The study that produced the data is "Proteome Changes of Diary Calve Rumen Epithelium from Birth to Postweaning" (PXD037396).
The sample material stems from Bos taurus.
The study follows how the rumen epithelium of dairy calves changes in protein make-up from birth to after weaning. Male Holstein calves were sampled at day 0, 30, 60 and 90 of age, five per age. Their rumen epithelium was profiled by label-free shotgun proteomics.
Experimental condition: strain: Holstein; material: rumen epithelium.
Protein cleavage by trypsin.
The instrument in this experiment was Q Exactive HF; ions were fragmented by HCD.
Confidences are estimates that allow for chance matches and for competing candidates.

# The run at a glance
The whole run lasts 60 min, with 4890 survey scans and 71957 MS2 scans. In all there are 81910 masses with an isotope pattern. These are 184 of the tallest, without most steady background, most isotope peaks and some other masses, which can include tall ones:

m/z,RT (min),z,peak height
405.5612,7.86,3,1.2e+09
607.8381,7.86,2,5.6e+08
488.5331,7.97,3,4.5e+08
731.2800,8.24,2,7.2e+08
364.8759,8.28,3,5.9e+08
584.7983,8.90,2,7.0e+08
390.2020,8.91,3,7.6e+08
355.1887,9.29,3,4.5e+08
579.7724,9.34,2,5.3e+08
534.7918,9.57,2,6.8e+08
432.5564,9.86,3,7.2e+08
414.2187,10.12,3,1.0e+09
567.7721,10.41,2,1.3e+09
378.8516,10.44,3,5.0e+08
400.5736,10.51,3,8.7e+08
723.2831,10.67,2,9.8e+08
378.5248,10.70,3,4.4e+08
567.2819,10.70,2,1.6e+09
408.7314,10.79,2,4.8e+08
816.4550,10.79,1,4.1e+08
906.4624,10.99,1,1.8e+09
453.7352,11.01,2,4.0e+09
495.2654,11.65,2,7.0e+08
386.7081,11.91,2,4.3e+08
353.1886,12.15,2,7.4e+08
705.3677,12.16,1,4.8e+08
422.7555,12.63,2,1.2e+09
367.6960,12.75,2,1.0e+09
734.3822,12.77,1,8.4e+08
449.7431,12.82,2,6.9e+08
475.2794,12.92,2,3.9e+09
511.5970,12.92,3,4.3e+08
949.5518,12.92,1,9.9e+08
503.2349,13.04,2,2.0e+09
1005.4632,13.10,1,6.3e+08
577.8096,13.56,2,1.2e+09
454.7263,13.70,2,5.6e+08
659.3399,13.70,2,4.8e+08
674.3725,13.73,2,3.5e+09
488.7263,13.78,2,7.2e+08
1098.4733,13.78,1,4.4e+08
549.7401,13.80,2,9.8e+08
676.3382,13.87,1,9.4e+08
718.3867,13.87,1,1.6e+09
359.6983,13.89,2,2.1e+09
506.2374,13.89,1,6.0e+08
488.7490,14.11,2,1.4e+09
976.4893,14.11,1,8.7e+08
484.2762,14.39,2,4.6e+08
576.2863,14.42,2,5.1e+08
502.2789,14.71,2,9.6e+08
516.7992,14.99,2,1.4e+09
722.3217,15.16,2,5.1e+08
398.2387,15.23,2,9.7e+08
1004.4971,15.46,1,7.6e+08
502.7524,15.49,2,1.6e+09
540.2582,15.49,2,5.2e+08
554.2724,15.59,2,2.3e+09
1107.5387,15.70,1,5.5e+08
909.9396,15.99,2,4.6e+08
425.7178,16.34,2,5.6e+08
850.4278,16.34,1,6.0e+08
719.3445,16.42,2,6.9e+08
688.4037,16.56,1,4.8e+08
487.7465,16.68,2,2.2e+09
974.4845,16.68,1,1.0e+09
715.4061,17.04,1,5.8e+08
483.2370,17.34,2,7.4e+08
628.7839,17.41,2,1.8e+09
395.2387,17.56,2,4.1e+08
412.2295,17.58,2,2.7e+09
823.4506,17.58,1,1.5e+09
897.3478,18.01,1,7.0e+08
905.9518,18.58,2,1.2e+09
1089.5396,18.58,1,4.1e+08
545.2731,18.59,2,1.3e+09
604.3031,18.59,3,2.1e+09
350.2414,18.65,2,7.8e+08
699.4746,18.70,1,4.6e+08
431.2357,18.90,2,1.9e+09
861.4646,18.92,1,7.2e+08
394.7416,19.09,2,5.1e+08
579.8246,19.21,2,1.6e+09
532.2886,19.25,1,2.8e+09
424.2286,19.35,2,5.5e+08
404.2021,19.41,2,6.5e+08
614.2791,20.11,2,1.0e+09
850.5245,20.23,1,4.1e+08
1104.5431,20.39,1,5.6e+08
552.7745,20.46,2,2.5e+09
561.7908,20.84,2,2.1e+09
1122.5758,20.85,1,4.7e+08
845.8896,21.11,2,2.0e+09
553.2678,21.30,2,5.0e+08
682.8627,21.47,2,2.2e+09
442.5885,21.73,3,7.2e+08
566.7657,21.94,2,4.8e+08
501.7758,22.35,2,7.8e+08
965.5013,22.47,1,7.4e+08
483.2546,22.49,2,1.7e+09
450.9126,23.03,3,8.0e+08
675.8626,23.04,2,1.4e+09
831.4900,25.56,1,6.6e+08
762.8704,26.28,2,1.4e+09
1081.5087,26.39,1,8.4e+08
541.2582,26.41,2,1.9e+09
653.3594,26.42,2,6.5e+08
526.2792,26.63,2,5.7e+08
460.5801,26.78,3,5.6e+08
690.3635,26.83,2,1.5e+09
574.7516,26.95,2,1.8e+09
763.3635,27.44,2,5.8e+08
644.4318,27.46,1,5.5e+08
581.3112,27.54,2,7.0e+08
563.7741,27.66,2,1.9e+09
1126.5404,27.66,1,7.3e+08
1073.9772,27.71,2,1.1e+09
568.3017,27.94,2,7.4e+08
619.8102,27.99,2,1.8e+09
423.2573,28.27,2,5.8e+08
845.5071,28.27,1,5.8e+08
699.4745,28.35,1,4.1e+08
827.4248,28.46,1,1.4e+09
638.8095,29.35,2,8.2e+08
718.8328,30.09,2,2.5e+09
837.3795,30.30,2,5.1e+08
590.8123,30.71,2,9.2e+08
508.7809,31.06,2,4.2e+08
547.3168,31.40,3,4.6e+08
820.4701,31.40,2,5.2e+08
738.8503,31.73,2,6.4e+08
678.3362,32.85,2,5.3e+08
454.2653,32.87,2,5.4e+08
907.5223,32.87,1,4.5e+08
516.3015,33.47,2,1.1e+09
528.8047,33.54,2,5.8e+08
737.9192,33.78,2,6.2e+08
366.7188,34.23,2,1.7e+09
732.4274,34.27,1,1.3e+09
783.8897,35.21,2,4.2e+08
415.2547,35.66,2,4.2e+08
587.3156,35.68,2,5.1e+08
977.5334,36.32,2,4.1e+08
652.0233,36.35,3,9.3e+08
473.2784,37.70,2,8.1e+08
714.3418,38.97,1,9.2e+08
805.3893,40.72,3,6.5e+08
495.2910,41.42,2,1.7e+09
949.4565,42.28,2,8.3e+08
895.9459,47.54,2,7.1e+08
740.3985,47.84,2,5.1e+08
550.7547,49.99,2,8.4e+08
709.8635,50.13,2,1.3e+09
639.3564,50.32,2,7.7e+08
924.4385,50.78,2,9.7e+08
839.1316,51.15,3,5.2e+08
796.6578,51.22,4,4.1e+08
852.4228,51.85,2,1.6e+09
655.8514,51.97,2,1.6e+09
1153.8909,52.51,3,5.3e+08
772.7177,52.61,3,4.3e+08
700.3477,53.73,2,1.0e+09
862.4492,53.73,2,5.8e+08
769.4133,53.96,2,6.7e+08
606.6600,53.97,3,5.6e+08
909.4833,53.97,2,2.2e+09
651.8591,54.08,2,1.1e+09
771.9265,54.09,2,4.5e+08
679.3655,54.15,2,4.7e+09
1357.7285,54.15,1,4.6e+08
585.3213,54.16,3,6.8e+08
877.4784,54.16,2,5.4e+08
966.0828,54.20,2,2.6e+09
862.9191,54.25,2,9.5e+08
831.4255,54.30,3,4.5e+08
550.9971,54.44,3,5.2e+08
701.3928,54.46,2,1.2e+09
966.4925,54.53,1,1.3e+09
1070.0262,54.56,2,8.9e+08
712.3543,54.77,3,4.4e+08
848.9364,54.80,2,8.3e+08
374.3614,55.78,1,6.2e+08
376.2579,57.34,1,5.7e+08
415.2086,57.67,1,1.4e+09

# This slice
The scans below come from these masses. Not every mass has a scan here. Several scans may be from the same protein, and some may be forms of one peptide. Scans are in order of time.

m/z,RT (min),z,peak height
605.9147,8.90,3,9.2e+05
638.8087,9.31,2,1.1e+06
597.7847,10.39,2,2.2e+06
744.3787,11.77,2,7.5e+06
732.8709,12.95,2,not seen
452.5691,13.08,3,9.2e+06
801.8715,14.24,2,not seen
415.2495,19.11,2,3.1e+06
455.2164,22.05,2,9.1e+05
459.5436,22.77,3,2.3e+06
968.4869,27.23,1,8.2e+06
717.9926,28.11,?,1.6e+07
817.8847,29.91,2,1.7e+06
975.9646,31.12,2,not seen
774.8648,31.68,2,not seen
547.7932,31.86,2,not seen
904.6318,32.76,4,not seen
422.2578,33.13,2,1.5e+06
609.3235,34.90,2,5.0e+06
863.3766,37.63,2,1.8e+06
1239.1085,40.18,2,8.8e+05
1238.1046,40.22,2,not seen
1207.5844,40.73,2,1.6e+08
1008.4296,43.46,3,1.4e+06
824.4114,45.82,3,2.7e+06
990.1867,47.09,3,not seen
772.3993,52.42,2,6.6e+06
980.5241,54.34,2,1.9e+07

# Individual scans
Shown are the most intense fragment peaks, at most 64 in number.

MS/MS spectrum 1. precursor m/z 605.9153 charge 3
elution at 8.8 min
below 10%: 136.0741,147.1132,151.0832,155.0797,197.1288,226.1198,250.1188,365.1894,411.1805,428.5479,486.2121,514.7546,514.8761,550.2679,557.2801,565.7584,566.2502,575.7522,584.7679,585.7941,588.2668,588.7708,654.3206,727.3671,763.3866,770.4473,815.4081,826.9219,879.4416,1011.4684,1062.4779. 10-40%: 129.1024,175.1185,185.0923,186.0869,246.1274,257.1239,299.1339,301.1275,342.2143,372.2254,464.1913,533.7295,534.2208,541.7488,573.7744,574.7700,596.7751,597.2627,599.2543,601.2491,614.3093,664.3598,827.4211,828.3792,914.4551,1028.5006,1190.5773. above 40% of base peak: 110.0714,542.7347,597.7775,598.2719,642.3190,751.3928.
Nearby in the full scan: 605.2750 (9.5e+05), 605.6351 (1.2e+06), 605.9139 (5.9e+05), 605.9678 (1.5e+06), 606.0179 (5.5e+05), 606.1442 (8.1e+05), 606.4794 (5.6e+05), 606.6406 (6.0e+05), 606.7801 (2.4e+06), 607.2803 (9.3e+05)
Rank 1: C[Carbamidomethyl]LHC[Carbamidomethyl]SDNTGGIHC[Carbamidomethyl]ER
Chance of being right: 90%
Source protein: Laminin subunit gamma-2 (LAMC2, A0AAA9ST58)
Fragment assignments: 110.07: immonium H; 601.25: y4; 301.13: y4^2; 828.38: y7; 175.12: y1; 464.19: y3; 246.13: a2; 411.18: b3; 514.88: y13^3

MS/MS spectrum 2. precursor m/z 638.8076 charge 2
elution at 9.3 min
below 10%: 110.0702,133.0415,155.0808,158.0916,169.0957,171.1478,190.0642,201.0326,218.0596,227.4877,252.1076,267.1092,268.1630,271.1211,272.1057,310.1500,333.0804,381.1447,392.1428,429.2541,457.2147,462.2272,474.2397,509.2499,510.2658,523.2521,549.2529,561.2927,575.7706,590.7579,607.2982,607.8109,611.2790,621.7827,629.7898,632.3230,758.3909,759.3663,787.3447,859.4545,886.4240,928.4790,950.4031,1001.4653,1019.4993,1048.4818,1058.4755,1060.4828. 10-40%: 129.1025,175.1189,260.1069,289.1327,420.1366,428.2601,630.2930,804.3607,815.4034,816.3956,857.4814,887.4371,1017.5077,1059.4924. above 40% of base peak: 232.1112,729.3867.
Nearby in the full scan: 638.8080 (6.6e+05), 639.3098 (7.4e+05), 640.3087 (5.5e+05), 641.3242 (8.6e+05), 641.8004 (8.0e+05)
Rank 1: C[Carbamidomethyl]VC[Carbamidomethyl]KPAVTGER
Chance of being right: 99%
Source protein: Laminin subunit gamma-2 (LAMC2, A0AAA9ST58)
Fragment assignments: 729.39: y7; 232.11: a2; 1017.51: y9; 289.13: internal-C[Carbamidomethyl]K; 175.12: y1; 260.11: b2; 630.29: prec-17^2; 857.48: y8; 815.40: b7; 420.14: b3; 429.25: y8^2; 133.04: a1; 169.10: internal-PA; 462.23: y4; 158.09: y1-17; 561.29: y5; 392.14: a3; 268.16: internal-PAV

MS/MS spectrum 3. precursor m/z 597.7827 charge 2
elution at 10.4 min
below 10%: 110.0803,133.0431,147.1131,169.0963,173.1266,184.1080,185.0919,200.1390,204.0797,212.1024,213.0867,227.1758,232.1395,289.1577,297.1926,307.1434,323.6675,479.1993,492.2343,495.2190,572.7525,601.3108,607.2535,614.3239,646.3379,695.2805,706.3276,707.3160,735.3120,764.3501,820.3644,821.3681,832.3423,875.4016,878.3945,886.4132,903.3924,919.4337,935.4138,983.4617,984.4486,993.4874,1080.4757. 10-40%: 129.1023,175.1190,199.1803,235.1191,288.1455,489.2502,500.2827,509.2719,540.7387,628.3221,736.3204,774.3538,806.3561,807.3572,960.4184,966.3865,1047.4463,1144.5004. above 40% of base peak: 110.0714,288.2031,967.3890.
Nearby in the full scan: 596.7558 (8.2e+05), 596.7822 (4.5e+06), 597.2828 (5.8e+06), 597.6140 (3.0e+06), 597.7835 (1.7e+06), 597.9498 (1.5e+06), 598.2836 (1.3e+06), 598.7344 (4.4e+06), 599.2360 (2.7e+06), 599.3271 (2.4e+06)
Rank 1: NPPPNADPNMK
Chance of being right: 55%
Source protein: Far upstream element-binding protein 1 (FUBP1, A0A3Q1LM31), if the peptide is right
Fragment assignments: 129.10: y1-18; 489.25: y4; 983.46: y9; 492.23: y9^2; 886.41: y8; 147.11: y1; 184.11: a2; 706.33: b7; 212.10: b2

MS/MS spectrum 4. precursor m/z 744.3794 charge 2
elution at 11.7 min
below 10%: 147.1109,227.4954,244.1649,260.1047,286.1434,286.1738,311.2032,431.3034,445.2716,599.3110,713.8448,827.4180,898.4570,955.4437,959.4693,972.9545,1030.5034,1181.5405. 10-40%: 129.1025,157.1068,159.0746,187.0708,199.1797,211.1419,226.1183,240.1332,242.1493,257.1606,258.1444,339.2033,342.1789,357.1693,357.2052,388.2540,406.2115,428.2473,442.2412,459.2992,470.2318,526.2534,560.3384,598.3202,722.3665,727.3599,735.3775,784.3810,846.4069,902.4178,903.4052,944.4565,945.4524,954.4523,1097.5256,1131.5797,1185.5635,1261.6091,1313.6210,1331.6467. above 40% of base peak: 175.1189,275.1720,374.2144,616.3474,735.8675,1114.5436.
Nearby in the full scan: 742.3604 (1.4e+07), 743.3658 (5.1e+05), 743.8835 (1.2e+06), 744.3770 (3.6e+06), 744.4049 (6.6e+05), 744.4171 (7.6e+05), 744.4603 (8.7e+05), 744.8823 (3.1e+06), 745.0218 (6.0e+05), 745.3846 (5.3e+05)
Rank 1: RAETALGGAATDAQR
Chance of being right: 99%
Source protein: Laminin subunit gamma-2 (LAMC2, A0AAA9ST58)
Fragment assignments: 735.87: prec-17^2; 374.21: y3; 1114.54: b12; 175.12: y1; 735.38: prec-18^2; 1313.62: b14; 1131.58: y12; 1331.65: y14; 846.41: y9; 1097.53: b12-17; 242.15: internal-ALG; 1185.56: b13; 157.11: y1-18; 898.46: b10; 286.17: internal-TAL

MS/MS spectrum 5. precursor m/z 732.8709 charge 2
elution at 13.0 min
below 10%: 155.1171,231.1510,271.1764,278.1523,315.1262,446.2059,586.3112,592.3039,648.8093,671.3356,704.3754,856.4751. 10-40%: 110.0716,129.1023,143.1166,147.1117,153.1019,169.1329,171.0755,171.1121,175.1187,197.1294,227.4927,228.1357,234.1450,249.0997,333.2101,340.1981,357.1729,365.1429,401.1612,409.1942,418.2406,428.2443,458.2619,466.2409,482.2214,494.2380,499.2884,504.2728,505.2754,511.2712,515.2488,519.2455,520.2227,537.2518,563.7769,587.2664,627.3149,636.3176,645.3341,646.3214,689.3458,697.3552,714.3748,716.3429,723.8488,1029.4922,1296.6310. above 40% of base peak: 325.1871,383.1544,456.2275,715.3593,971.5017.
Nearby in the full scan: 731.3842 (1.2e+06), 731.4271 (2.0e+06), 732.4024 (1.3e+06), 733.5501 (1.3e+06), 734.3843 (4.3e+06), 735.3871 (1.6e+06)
Rank 1: LNEHPSSNWRPK
Chance of being right: 90%
Source protein: Laminin subunit gamma-2 (LAMC2, A0AAA9ST58)
Fragment assignments: 971.50: y8; 110.07: immonium H; 129.10: y1-18; 147.11: y1; 357.17: b3; 466.24: a4; 228.14: b2; 494.24: b4

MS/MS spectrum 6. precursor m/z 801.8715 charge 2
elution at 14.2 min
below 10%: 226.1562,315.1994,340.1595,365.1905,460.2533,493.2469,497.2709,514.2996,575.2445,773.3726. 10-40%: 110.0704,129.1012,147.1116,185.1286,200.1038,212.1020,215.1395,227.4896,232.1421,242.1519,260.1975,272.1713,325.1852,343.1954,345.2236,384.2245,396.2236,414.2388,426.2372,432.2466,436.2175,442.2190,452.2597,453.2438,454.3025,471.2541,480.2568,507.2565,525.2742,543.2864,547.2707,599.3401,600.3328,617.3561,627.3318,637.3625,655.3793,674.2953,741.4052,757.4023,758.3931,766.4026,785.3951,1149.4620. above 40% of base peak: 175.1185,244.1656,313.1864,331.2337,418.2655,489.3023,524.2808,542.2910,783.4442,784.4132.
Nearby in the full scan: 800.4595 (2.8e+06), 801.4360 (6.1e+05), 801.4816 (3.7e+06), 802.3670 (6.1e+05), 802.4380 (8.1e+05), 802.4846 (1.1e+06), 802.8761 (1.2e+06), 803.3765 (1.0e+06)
Rank 1: NSC[Carbamidomethyl]AADDKATDPLPK
Chance of being right: 35%
Source protein: Glycine amidinotransferase, mitochondrial (GATM, Q2HJ74), if the peptide is right
Fragment assignments: 244.17: y2; 454.30: y4; 147.11: y1; 1149.46: b11; 741.41: y7; 129.10: y1-18; 226.16: y2-18

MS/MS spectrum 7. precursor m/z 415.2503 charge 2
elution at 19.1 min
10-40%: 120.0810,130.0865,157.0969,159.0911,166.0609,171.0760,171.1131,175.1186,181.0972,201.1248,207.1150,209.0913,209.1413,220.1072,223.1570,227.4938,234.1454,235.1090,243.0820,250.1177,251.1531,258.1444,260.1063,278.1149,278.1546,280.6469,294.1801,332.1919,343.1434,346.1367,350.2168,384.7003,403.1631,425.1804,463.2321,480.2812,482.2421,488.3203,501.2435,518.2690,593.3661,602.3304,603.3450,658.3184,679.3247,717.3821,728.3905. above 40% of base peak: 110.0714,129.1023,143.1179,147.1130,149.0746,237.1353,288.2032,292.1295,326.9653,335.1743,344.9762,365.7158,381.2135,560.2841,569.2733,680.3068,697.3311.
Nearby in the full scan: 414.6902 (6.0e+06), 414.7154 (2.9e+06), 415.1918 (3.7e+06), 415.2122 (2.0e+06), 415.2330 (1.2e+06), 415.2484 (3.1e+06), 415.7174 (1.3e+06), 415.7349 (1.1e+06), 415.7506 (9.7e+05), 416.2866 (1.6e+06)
Rank 1: VHIVSFK
Chance of being right: 99%
Source protein: Glycine amidinotransferase, mitochondrial (GATM, Q2HJ74)
Fragment assignments: 147.11: y1; 129.10: y1-18; 365.72: y6^2; 237.14: b2; 381.21: y3; 110.07: immonium H; 120.08: immonium F; 593.37: y5; 130.09: y1-17; 480.28: y4; 350.22: b3; 209.14: a2; 294.18: y2
Another precursor seems to contribute: MQSFGMK (2+, m/z 414.69): 260.11: b2; 278.15: y2; 335.17: y3; 482.24: y4; 569.27: y5; 697.33: y6

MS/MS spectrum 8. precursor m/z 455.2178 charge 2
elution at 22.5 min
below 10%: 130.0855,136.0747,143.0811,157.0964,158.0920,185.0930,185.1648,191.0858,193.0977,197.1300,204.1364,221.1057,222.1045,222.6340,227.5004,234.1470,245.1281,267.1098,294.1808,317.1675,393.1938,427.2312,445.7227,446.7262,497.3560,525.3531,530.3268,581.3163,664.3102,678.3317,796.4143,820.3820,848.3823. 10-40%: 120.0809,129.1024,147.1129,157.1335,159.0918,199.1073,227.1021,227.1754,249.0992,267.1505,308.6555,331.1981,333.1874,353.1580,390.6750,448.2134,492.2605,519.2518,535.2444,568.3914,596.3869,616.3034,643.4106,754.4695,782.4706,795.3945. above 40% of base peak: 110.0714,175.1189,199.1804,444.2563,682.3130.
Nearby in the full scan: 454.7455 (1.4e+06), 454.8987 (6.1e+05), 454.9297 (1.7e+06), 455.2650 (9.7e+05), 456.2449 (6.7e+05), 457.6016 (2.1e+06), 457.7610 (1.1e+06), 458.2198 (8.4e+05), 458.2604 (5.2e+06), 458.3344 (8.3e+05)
Rank 1: SGSWVMSR
Chance of being right: 90%
Source protein: Flavin-containing monooxygenase 3 (FMO3, Q8HYJ9)
Fragment assignments: 175.12: y1; 159.09: immonium W; 492.26: y4; 393.19: y3; 158.09: y1-17; 245.13: y2-17; 678.33: y5
Another precursor seems to contribute: RVGIVAWHPTAR (3+, m/z 454.93): 444.26: y4; 525.35: b5; 581.32: y5; 596.39: b6; 782.47: b7

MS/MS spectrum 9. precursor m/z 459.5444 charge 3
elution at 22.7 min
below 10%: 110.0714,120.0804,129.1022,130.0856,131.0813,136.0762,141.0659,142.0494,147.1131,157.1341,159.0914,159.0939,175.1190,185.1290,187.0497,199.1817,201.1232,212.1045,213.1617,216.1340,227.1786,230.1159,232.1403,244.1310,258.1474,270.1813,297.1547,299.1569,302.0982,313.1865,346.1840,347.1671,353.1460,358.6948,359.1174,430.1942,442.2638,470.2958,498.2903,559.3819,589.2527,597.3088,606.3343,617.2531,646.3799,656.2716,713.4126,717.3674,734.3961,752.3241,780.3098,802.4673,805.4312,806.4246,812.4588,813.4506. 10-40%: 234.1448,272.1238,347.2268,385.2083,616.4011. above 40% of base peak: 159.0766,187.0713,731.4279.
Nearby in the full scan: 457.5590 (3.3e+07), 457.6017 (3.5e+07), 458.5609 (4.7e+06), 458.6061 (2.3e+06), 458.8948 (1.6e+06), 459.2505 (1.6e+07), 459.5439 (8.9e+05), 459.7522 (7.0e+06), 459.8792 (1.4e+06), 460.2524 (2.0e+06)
Rank 1: C[Pyro-carbamidomethyl]RPGYYHLDGR
Chance of being right: 30%
Source protein: Laminin subunit gamma-2 (LAMC2, A0AAA9ST58), if the peptide is right
Fragment assignments: 110.07: immonium H; 136.08: immonium Y; 232.14: y2; 780.31: b6; 175.12: y1; 347.17: y3; 617.25: b5; 597.31: y5; 142.05: b2-17^2; 299.16: y5^2; 589.25: a5

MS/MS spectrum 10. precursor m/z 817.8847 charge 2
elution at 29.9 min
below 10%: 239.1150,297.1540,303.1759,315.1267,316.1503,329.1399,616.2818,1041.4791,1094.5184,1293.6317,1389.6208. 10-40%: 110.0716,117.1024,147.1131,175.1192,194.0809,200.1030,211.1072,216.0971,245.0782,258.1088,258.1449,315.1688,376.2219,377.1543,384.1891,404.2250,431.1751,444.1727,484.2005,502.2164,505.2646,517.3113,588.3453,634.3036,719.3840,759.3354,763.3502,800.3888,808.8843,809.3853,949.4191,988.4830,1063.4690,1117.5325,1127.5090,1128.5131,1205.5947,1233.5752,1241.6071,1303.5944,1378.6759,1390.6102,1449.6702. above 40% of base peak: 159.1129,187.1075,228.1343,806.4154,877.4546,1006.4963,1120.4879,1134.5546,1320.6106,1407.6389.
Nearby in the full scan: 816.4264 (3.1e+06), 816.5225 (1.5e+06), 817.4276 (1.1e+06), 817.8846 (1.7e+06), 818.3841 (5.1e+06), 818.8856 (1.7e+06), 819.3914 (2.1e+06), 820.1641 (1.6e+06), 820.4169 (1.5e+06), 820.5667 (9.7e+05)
Rank 1: VQSSLGNWEEETQK
Chance of being right: 99%
Source protein: Laminin subunit gamma-2 (LAMC2, A0AAA9ST58)
Fragment assignments: 228.13: b2; 1407.64: y12; 1120.49: y9; 1320.61: y11; 211.11: b2-17; 634.30: y5; 763.35: y6; 949.42: y7; 809.39: prec-17^2; 1233.58: y10; 376.22: y3; 505.26: y4; 808.88: prec-18^2; 1063.47: y8; 315.17: b3; 216.10: internal-QS; 147.11: y1; 258.14: y2-17; 384.19: b4-18; 1390.61: y12-17; 1303.59: y11-17; 759.34: y13-18^2; 1389.62: y12-18; 297.15: b3-18

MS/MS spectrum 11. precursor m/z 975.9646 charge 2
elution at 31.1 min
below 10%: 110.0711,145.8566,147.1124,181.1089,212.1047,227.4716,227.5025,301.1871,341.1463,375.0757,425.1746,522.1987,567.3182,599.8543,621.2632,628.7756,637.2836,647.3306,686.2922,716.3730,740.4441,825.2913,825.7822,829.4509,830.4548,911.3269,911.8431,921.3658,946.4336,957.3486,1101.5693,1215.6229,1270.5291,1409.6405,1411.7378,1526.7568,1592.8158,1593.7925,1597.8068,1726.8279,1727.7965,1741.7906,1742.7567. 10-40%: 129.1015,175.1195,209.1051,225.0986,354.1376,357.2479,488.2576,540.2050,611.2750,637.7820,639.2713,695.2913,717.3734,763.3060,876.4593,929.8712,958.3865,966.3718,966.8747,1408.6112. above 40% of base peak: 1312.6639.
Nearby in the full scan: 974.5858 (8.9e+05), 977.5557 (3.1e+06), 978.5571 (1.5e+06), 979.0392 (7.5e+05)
Rank 1: SHEADVPGGPGAPENLTFR
Chance of being right: 99%
Source protein: Afadin (AFDN, A0A3Q1M9W3)
Fragment assignments: 1312.66: y13; 540.21: b5; 639.27: b6; 225.10: b2; 611.28: a6; 175.12: y1; 354.14: b3; 876.46: y7; 1411.74: y14; 1101.57: y10; 110.07: immonium H; 1526.76: y15; 621.26: b6-18; 1215.62: y12; 1597.81: y16; 425.17: b4; 1726.83: y17; 522.20: b5-18; 341.15: internal-PEN; 212.10: internal-PGG

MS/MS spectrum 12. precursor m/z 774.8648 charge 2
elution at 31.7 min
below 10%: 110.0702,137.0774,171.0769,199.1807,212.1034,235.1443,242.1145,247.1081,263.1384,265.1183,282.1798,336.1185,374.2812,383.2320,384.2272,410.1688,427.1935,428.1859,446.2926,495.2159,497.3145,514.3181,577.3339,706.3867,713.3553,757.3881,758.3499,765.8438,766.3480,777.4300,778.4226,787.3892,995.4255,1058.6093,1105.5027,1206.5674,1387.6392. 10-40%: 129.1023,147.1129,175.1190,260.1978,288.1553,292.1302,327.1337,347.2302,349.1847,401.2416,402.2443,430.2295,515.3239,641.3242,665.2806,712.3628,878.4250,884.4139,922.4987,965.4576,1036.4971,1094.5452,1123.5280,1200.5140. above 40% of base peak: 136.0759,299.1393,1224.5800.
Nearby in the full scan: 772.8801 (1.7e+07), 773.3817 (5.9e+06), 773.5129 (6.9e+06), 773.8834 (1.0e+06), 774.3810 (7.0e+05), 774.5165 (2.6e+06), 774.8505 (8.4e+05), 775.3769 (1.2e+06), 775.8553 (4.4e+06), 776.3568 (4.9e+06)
Rank 1: AGYYGDPLAPNPADK
Chance of being right: 99%
Source protein: Laminin subunit gamma-2 (LAMC2, A0AAA9ST58)
Fragment assignments: 136.08: immonium Y; 641.32: y6; 922.50: y9; 430.23: y4; 292.13: b3; 129.10: y1-18; 712.36: y7; 147.11: y1; 1094.55: y11; 336.12: internal-YGD; 282.18: internal-PLA; 137.08: immonium Y isotope; 495.22: internal-PNPAD
Another precursor seems to contribute: YYTSASGDEMVSLK (2+, m/z 775.85): 260.20: y2; 327.13: b2; 347.23: y3; 577.33: y5; 878.43: y8; 965.46: y9; 1036.50: y10; 1123.53: y11; 1224.58: y12; 1387.64: y13

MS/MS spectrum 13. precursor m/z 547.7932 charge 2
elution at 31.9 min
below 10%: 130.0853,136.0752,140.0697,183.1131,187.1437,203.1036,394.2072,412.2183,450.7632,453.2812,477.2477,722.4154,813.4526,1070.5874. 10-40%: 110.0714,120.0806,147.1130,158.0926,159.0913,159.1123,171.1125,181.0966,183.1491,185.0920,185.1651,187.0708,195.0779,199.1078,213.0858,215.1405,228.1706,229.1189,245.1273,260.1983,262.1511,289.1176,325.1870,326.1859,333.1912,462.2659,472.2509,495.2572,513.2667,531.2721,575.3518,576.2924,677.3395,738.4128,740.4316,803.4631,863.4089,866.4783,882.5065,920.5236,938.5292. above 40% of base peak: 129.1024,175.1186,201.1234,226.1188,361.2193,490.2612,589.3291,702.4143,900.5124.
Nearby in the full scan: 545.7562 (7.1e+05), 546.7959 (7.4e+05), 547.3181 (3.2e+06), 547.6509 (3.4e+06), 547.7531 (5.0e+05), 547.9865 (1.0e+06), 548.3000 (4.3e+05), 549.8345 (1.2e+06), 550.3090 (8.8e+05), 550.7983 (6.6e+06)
Rank 1: DLQYITVSR
Chance of being right: 99%
Source protein: Afadin (AFDN, A0A3Q1M9W3)
Fragment assignments: 201.12: a2; 175.12: y1; 361.22: y3; 738.41: y6; 229.12: b2; 575.35: y5; 462.27: y4; 262.15: y2; 866.48: y7; 245.13: y2-17; 158.09: y1-17; 136.08: immonium Y

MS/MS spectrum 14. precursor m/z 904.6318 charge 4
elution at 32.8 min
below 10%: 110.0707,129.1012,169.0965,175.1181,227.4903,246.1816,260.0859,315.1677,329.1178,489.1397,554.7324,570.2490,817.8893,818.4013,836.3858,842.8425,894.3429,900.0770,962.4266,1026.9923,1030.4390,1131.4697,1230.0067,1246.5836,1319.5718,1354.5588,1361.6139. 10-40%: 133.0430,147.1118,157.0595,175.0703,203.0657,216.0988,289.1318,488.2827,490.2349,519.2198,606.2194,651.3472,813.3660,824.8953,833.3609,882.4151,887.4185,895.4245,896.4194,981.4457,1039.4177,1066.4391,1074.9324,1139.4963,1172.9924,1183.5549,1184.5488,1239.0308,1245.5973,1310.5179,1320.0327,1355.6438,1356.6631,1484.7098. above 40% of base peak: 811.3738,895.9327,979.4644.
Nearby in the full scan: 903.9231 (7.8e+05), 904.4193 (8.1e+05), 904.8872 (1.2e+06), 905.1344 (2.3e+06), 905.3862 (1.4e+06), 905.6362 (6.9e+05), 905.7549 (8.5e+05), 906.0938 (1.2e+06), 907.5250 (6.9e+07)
Rank 1: SDGSC[Carbamidomethyl]VC[Carbamidomethyl]KPGFDGLNC[Carbamidomethyl]DHAALTNC[Carbamidomethyl]PAC[Carbamidomethyl]YNQVK
Chance of being right: 99%
Source protein: Laminin subunit gamma-2 (LAMC2, A0AAA9ST58)
Fragment assignments: 979.46: y8; 811.37: y6; 490.23: y8^2; 882.42: y7; 133.04: immonium C(cam); 651.35: y5; 203.07: b2; 289.13: internal-C[Carbamidomethyl]K; 1239.03: b23^2; 1074.93: b20^2; 216.10: internal-TN; 1039.42: b19^2; 1172.99: b22-18^2; 488.28: y4; 175.07: a2; 1139.50: y9; 606.22: b6; 147.11: y1; 1310.52: b12; 110.07: immonium H; 1230.01: b23-18^2; 129.10: y1-18; 570.25: y9^2; 1131.47: b21^2; 1361.61: y24^2; 894.34: b8; 246.18: y2; 169.10: internal-PA; 260.09: b3; 962.43: y8-17; 489.14: b5-18

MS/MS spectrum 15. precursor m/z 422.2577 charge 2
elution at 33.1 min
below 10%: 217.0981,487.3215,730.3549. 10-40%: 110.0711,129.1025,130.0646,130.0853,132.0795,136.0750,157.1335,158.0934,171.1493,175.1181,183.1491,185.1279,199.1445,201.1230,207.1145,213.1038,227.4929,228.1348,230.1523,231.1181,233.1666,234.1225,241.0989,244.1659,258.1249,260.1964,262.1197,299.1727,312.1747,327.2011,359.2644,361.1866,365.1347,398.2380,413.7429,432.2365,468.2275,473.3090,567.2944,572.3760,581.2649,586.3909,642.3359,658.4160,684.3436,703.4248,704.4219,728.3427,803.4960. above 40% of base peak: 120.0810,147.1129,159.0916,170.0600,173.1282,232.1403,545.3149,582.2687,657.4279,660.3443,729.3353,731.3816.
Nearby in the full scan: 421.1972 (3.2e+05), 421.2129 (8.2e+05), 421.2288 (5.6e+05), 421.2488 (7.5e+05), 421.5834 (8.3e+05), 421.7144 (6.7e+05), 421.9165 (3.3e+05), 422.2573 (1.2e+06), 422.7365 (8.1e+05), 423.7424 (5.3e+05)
Rank 1: WAVQVIK
Chance of being right: 99%
Source protein: Flavin-containing monooxygenase 3 (FMO3, Q8HYJ9)
Fragment assignments: 159.09: immonium W; 657.43: y6; 147.11: y1; 244.17: y4^2; 299.17: internal-AVQ; 129.10: y1-18; 260.20: y2; 586.39: y5; 413.74: prec-17^2; 398.24: internal-AVQV; 327.20: internal-VQV; 468.23: b4-17; 130.09: y1-17; 567.29: b5-17; 258.12: b2; 359.26: y3; 487.32: y4

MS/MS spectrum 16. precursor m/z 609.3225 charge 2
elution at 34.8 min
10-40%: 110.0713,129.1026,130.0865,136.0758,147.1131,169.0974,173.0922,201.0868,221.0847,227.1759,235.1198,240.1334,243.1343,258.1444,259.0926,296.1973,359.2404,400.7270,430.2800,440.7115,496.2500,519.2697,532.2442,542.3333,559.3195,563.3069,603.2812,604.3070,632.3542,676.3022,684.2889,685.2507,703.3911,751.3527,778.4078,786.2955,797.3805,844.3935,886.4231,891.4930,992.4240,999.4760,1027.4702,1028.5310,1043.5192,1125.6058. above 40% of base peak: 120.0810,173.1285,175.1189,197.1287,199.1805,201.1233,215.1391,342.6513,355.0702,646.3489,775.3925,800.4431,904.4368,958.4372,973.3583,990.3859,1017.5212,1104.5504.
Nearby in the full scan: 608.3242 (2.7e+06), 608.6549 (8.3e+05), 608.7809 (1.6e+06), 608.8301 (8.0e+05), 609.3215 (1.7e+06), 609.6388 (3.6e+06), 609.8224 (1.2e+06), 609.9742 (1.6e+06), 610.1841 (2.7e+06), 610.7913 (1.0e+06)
Rank 1: LSLEESEAALR
Chance of being right: 99%
Source protein: Laminin subunit gamma-2 (LAMC2, A0AAA9ST58)
Fragment assignments: 775.39: y7; 904.44: y8; 646.35: y6; 1104.55: y10; 175.12: y1; 1017.52: y9; 173.13: a2; 201.12: b2; 296.20: b3-18; 430.28: y4; 559.32: y5; 886.42: y8-18; 1043.52: b10; 359.24: y3

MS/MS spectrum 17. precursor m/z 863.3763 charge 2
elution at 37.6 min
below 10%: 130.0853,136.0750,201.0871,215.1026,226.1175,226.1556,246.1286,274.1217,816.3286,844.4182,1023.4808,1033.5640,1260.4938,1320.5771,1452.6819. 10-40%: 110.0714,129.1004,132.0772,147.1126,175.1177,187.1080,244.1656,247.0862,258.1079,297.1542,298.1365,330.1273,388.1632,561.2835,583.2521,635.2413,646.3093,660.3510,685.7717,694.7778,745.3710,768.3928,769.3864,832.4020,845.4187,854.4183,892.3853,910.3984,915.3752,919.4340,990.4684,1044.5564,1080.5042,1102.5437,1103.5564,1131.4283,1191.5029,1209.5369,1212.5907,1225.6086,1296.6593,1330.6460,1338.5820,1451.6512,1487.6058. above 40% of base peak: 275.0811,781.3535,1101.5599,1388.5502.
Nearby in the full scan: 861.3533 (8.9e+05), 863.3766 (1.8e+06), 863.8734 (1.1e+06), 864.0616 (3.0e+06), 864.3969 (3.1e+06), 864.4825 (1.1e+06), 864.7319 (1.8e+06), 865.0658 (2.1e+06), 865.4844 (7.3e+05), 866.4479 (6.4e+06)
Rank 1: NC[Carbamidomethyl]LEEGLEPTC[Carbamidomethyl]FEK
Chance of being right: 99%
Source protein: Flavin-containing monooxygenase 3 (FMO3, Q8HYJ9)
Fragment assignments: 781.35: y6; 275.08: b2; 1080.50: y9; 388.16: b3; 1209.54: y10; 1338.58: y11; 910.40: y7; 892.39: y7-18; 147.11: y1; 1451.65: y12; 583.25: y4; 129.10: y1-18; 247.09: a2; 1023.48: y8; 1320.58: y11-18; 130.09: y1-17
Another precursor seems to contribute: GAESEDARQEEADVLASSVSDAEPK (3+, m/z 864.06): 244.17: y2; 258.11: b3; 745.37: y7; 832.40: y8; 919.43: y9; 990.47: y10; 1103.56: y11; 1388.55: b13

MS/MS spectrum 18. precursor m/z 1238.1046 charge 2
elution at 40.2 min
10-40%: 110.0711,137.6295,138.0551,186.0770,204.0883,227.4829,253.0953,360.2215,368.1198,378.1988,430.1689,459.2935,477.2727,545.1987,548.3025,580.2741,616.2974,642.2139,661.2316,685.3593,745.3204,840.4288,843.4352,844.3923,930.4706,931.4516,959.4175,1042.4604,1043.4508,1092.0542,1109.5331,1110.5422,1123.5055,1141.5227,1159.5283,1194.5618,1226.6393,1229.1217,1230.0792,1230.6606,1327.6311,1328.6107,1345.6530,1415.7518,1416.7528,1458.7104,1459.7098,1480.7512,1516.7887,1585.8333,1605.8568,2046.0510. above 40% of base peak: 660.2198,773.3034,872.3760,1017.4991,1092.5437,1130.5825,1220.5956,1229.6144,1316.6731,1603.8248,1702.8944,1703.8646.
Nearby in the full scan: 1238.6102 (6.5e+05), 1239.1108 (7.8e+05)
Rank 1: YEHDDIVSTVSVLSSGTHAVSGSK
Chance of being right: 99%
Source protein: Methylosome protein WDR77 (WDR77, Q5E9I7)
Fragment assignments: 1603.82: y17; 773.30: b6; 1316.67: y14; 872.38: b7; 660.22: b5; 1130.58: y12; 1229.61: prec-17^2; 1017.50: y11; 1702.89: y18; 430.17: b3; 1141.52: b10-18; 378.20: y4; 745.32: a6; 548.30: y6; 1516.79: y16; 545.20: b4; 1416.75: y15 isotope; 1415.75: y15; 110.07: immonium H; 1042.46: b9-18; 930.47: y10; 1159.53: b10; 959.42: b8; 2046.05: y21; 1229.12: prec-18^2; 843.44: y9; 685.36: y7; 1092.05: y22^2; 368.12: internal-HDD; 253.10: internal-HD; 477.27: y5; 1327.63: b12-18; 1459.71: b13 isotope; 1585.83: y17-18; 1345.65: b12; 642.21: b5-18; 1458.71: b13

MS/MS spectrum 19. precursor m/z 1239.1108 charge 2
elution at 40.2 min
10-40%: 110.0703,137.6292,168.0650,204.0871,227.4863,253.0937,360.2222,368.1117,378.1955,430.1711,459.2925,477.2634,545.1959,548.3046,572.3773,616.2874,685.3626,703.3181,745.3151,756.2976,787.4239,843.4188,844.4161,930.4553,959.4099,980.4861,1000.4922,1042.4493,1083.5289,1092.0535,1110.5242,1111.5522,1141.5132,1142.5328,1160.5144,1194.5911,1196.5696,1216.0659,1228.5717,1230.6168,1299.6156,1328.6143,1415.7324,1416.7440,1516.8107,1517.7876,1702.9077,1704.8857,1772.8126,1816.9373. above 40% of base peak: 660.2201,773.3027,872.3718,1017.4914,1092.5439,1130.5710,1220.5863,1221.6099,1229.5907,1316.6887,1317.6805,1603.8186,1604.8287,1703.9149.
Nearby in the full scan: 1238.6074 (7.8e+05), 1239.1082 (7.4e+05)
Rank 1: YEHDDIVSTVSVLSSGTHAVSGSK via the M+2 peak
Chance of being right: 99%
Source protein: Methylosome protein WDR77 (WDR77, Q5E9I7)
Fragment assignments: 1604.83: y17 isotope; 773.30: b6; 872.37: b7; 660.22: b5; 1229.59: prec-17^2; 1317.68: y14 isotope; 1703.91: y18 isotope; 1316.69: y14; 1130.57: y12; 1603.82: y17; 1017.49: y11; 1416.74: y15 isotope; 378.20: y4; 110.07: immonium H; 1702.91: y18; 548.30: y6; 745.32: a6; 545.20: b4; 930.46: y10; 1516.81: y16; 1141.51: b10-18; 430.17: b3; 959.41: b8; 1415.73: y15; 844.42: y9 isotope; 1083.53: y22-17^2; 1772.81: b17-18; 685.36: y7; 843.42: y9; 1042.45: b9-18; 477.26: y5; 1092.05: y22^2; 253.09: internal-HD

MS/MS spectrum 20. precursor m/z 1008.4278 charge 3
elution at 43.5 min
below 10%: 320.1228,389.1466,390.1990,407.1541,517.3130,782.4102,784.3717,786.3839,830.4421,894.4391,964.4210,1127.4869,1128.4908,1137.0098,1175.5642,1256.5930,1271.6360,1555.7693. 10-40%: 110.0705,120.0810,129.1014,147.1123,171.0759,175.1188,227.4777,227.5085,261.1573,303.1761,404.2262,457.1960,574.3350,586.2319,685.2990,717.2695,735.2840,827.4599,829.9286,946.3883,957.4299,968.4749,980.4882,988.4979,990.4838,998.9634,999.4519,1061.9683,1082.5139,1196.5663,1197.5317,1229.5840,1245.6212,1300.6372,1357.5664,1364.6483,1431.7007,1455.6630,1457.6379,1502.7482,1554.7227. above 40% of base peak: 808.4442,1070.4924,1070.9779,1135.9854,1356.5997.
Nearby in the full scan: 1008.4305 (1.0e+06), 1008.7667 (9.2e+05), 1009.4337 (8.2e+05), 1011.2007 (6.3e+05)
Rank 1: N[Deamidated]GFSC[Carbamidomethyl]SVMPETEEVVC[Carbamidomethyl]NNC[Carbamidomethyl]PHGITGAR
Chance of being right: 90%
Source protein: Laminin subunit gamma-2 (LAMC2, A0AAA9ST58)
Fragment assignments: 1070.49: y19^2; 808.44: y8; 1356.60: y12; 1135.99: y20^2; 120.08: immonium F; 1455.66: y13; 404.23: y4; 175.12: y1; 574.34: y6; 1061.97: y19-17^2; 1196.57: y11; 735.28: b7-18; 1082.51: y10; 457.20: internal-PETE; 303.18: y3; 968.47: y9; 1554.72: y14; 957.43: y17^2; 110.07: immonium H; 320.12: b3; 389.15: b4-18; 407.15: b4; 1127.49: y20-17^2; 517.31: y5

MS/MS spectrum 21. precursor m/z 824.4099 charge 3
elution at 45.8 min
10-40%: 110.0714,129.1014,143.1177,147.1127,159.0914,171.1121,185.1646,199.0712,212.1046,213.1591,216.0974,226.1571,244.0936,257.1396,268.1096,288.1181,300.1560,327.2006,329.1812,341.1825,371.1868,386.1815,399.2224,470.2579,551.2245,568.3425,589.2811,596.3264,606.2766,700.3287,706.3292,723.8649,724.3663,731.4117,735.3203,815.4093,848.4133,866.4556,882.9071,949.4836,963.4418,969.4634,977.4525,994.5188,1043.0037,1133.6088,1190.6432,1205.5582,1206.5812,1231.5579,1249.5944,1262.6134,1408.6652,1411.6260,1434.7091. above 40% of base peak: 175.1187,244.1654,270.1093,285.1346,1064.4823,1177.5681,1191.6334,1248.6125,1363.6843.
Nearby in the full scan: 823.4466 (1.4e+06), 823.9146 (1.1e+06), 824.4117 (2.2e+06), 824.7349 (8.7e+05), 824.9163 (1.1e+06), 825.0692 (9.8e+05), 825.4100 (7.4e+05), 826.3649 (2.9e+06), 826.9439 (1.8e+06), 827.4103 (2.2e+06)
Rank 1: ESAVFDAVMIC[Carbamidomethyl]SGHHVYPNIPK
Chance of being right: 90%
Source protein: Flavin-containing monooxygenase 3 (FMO3, Q8HYJ9)
Fragment assignments: 244.17: y2; 270.11: b3-18; 110.07: immonium H; 288.12: b3; 199.07: b2-18; 568.34: y5; 147.11: y1; 969.46: y17^2; 1043.00: y18^2; 731.41: y6; 1408.67: y12; 129.10: y1-18

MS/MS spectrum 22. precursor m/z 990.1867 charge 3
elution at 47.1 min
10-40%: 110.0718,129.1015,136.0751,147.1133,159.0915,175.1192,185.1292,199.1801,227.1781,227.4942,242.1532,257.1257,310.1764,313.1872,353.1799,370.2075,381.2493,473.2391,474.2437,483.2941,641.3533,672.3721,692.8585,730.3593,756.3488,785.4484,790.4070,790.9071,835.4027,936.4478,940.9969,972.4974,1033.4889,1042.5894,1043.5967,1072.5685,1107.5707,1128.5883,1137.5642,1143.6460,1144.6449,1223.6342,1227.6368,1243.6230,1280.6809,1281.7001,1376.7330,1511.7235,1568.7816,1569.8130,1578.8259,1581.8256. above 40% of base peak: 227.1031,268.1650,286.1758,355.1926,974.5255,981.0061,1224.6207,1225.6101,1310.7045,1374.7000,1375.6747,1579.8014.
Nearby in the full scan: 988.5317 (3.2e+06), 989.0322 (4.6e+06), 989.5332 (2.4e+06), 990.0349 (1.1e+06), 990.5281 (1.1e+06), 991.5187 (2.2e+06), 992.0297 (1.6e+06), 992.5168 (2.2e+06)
Rank 1: IIQQIVIQN[Deamidated]DKGQDPDSTPLENFNIK
Chance of being right: 30%
Other contenders: IIQQIVIQNDKGQDPDSTPLENFNIK via the M+1 peak [20%]; IIQQIVIQ[Deamidated]NDKGQDPDSTPLENFNIK [10%]; IIQQIVIQNDKGQ[Deamidated]DPDSTPLENFNIK [5%]
Source protein: Disheveled-associated activator of morphogenesis 1 (DAAM1, A0A3Q1MPI7), if the peptide is right
Fragment assignments, taking the likeliest candidate: 1224.62: b22^2; 974.53: y8; 1374.70: y12; 199.18: a2; 483.29: b4; 227.18: b2; 1137.56: y20^2; 129.10: y1-18; 147.11: y1; 1243.62: y22^2

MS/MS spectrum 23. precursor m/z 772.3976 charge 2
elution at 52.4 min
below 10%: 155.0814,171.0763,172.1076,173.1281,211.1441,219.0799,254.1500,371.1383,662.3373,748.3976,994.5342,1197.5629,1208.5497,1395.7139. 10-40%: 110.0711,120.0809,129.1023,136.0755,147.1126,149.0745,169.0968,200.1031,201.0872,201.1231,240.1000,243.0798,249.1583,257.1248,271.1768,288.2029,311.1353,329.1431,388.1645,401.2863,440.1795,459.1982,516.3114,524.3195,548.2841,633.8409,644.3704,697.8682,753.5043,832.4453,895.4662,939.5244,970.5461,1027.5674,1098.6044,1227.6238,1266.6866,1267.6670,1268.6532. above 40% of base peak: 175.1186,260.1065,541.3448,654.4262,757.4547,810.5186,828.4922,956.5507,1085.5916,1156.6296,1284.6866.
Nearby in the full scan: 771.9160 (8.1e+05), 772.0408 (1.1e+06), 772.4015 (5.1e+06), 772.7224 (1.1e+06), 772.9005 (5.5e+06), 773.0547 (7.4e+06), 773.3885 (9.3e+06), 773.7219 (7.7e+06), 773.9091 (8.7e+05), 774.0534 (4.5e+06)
Rank 1: MQQAEQALQDLLR
Chance of being right: 99%
Source protein: Laminin subunit gamma-2 (LAMC2, A0AAA9ST58)
Fragment assignments: 1156.63: y10; 1284.69: y11; 1085.59: y9; 260.11: b2; 828.49: y7; 956.55: y8; 175.12: y1; 757.45: y6; 644.37: y5; 388.16: b3; 1267.67: y11-17; 401.29: y3; 516.31: y4; 243.08: b2-17; 939.52: y8-17; 311.14: internal-QAE-18; 697.87: y12-18^2; 200.10: internal-QA; 257.12: internal-QQ; 1266.69: y11-18; 288.20: y2; 633.84: y11-18^2; 271.18: y2-17; 459.20: b4; 329.14: internal-QAE; 1395.71: y12-17; 371.14: b3-17; 172.11: internal-QA-28
Another precursor seems to contribute: AELQHIATNDNLVFTVPEFR (3+, m/z 772.07): 201.09: b2; 548.28: y4; 748.40: y6; 895.47: y7; 994.53: y8

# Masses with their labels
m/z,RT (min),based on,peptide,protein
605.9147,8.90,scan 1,C[Carbamidomethyl]LHC[Carbamidomethyl]SDNTGGIHC[Carbamidomethyl]ER,LAMC2
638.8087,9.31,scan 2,C[Carbamidomethyl]VC[Carbamidomethyl]KPAVTGER,LAMC2
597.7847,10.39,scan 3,NPPPNADPNMK (uncertain),"FUBP1, if the peptide is right"
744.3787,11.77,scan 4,RAETALGGAATDAQR,LAMC2
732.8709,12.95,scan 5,LNEHPSSNWRPK,LAMC2
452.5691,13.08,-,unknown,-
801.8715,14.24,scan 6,NSC[Carbamidomethyl]AADDKATDPLPK (only a guess),"GATM, if the peptide is right"
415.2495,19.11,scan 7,VHIVSFK,GATM
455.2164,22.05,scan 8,SGSWVMSR,FMO3
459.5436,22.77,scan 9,C[Pyro-carbamidomethyl]RPGYYHLDGR (only a guess),"LAMC2, if the peptide is right"
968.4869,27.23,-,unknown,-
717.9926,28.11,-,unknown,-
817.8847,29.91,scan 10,VQSSLGNWEEETQK,LAMC2
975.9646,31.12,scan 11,SHEADVPGGPGAPENLTFR,AFDN
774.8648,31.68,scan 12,AGYYGDPLAPNPADK,LAMC2
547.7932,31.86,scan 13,DLQYITVSR,AFDN
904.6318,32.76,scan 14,SDGSC[Carbamidomethyl]VC[Carbamidomethyl]KPGFDGLNC[Carbamidomethyl]DHAALTNC[Carbamidomethyl]PAC[Carbamidomethyl]YNQVK,LAMC2
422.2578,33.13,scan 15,WAVQVIK,FMO3
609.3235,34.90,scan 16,LSLEESEAALR,LAMC2
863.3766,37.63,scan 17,NC[Carbamidomethyl]LEEGLEPTC[Carbamidomethyl]FEK,FMO3
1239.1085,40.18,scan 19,YEHDDIVSTVSVLSSGTHAVSGSK via the M+2 peak,WDR77
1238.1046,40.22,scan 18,YEHDDIVSTVSVLSSGTHAVSGSK,WDR77
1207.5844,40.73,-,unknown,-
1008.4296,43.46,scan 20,N[Deamidated]GFSC[Carbamidomethyl]SVMPETEEVVC[Carbamidomethyl]NNC[Carbamidomethyl]PHGITGAR,LAMC2
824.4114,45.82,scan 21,ESAVFDAVMIC[Carbamidomethyl]SGHHVYPNIPK,FMO3
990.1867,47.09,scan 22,IIQQIVIQN[Deamidated]DKGQDPDSTPLENFNIK (only a guess),"DAAM1, if the peptide is right"
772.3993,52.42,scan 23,MQQAEQALQDLLR,LAMC2
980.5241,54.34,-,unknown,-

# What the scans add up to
- Scans 1, 2, 4, 5, 10, 12, 14, 16, 20 and 23: 10 peptides of Laminin subunit gamma-2 (LAMC2, A0AAA9ST58). These scans cover residues 53-67, 155-165, 319-330, 466-492, 555-569, 587-618, 654-666, 729-739, 893-906 and 990-1004 of its 1191 residues. Scan 9 may belong here too.
- Scans 8, 15, 17 and 21: 4 peptides of Flavin-containing monooxygenase 3 (FMO3, Q8HYJ9). These scans cover residues 20-33, 136-157, 216-223 and 388-394 of its 532 residues.
- Scans 11 and 13: 2 peptides of Afadin (AFDN, A0A3Q1M9W3). These scans cover residues 1456-1464 and 1786-1804 of its 1836 residues.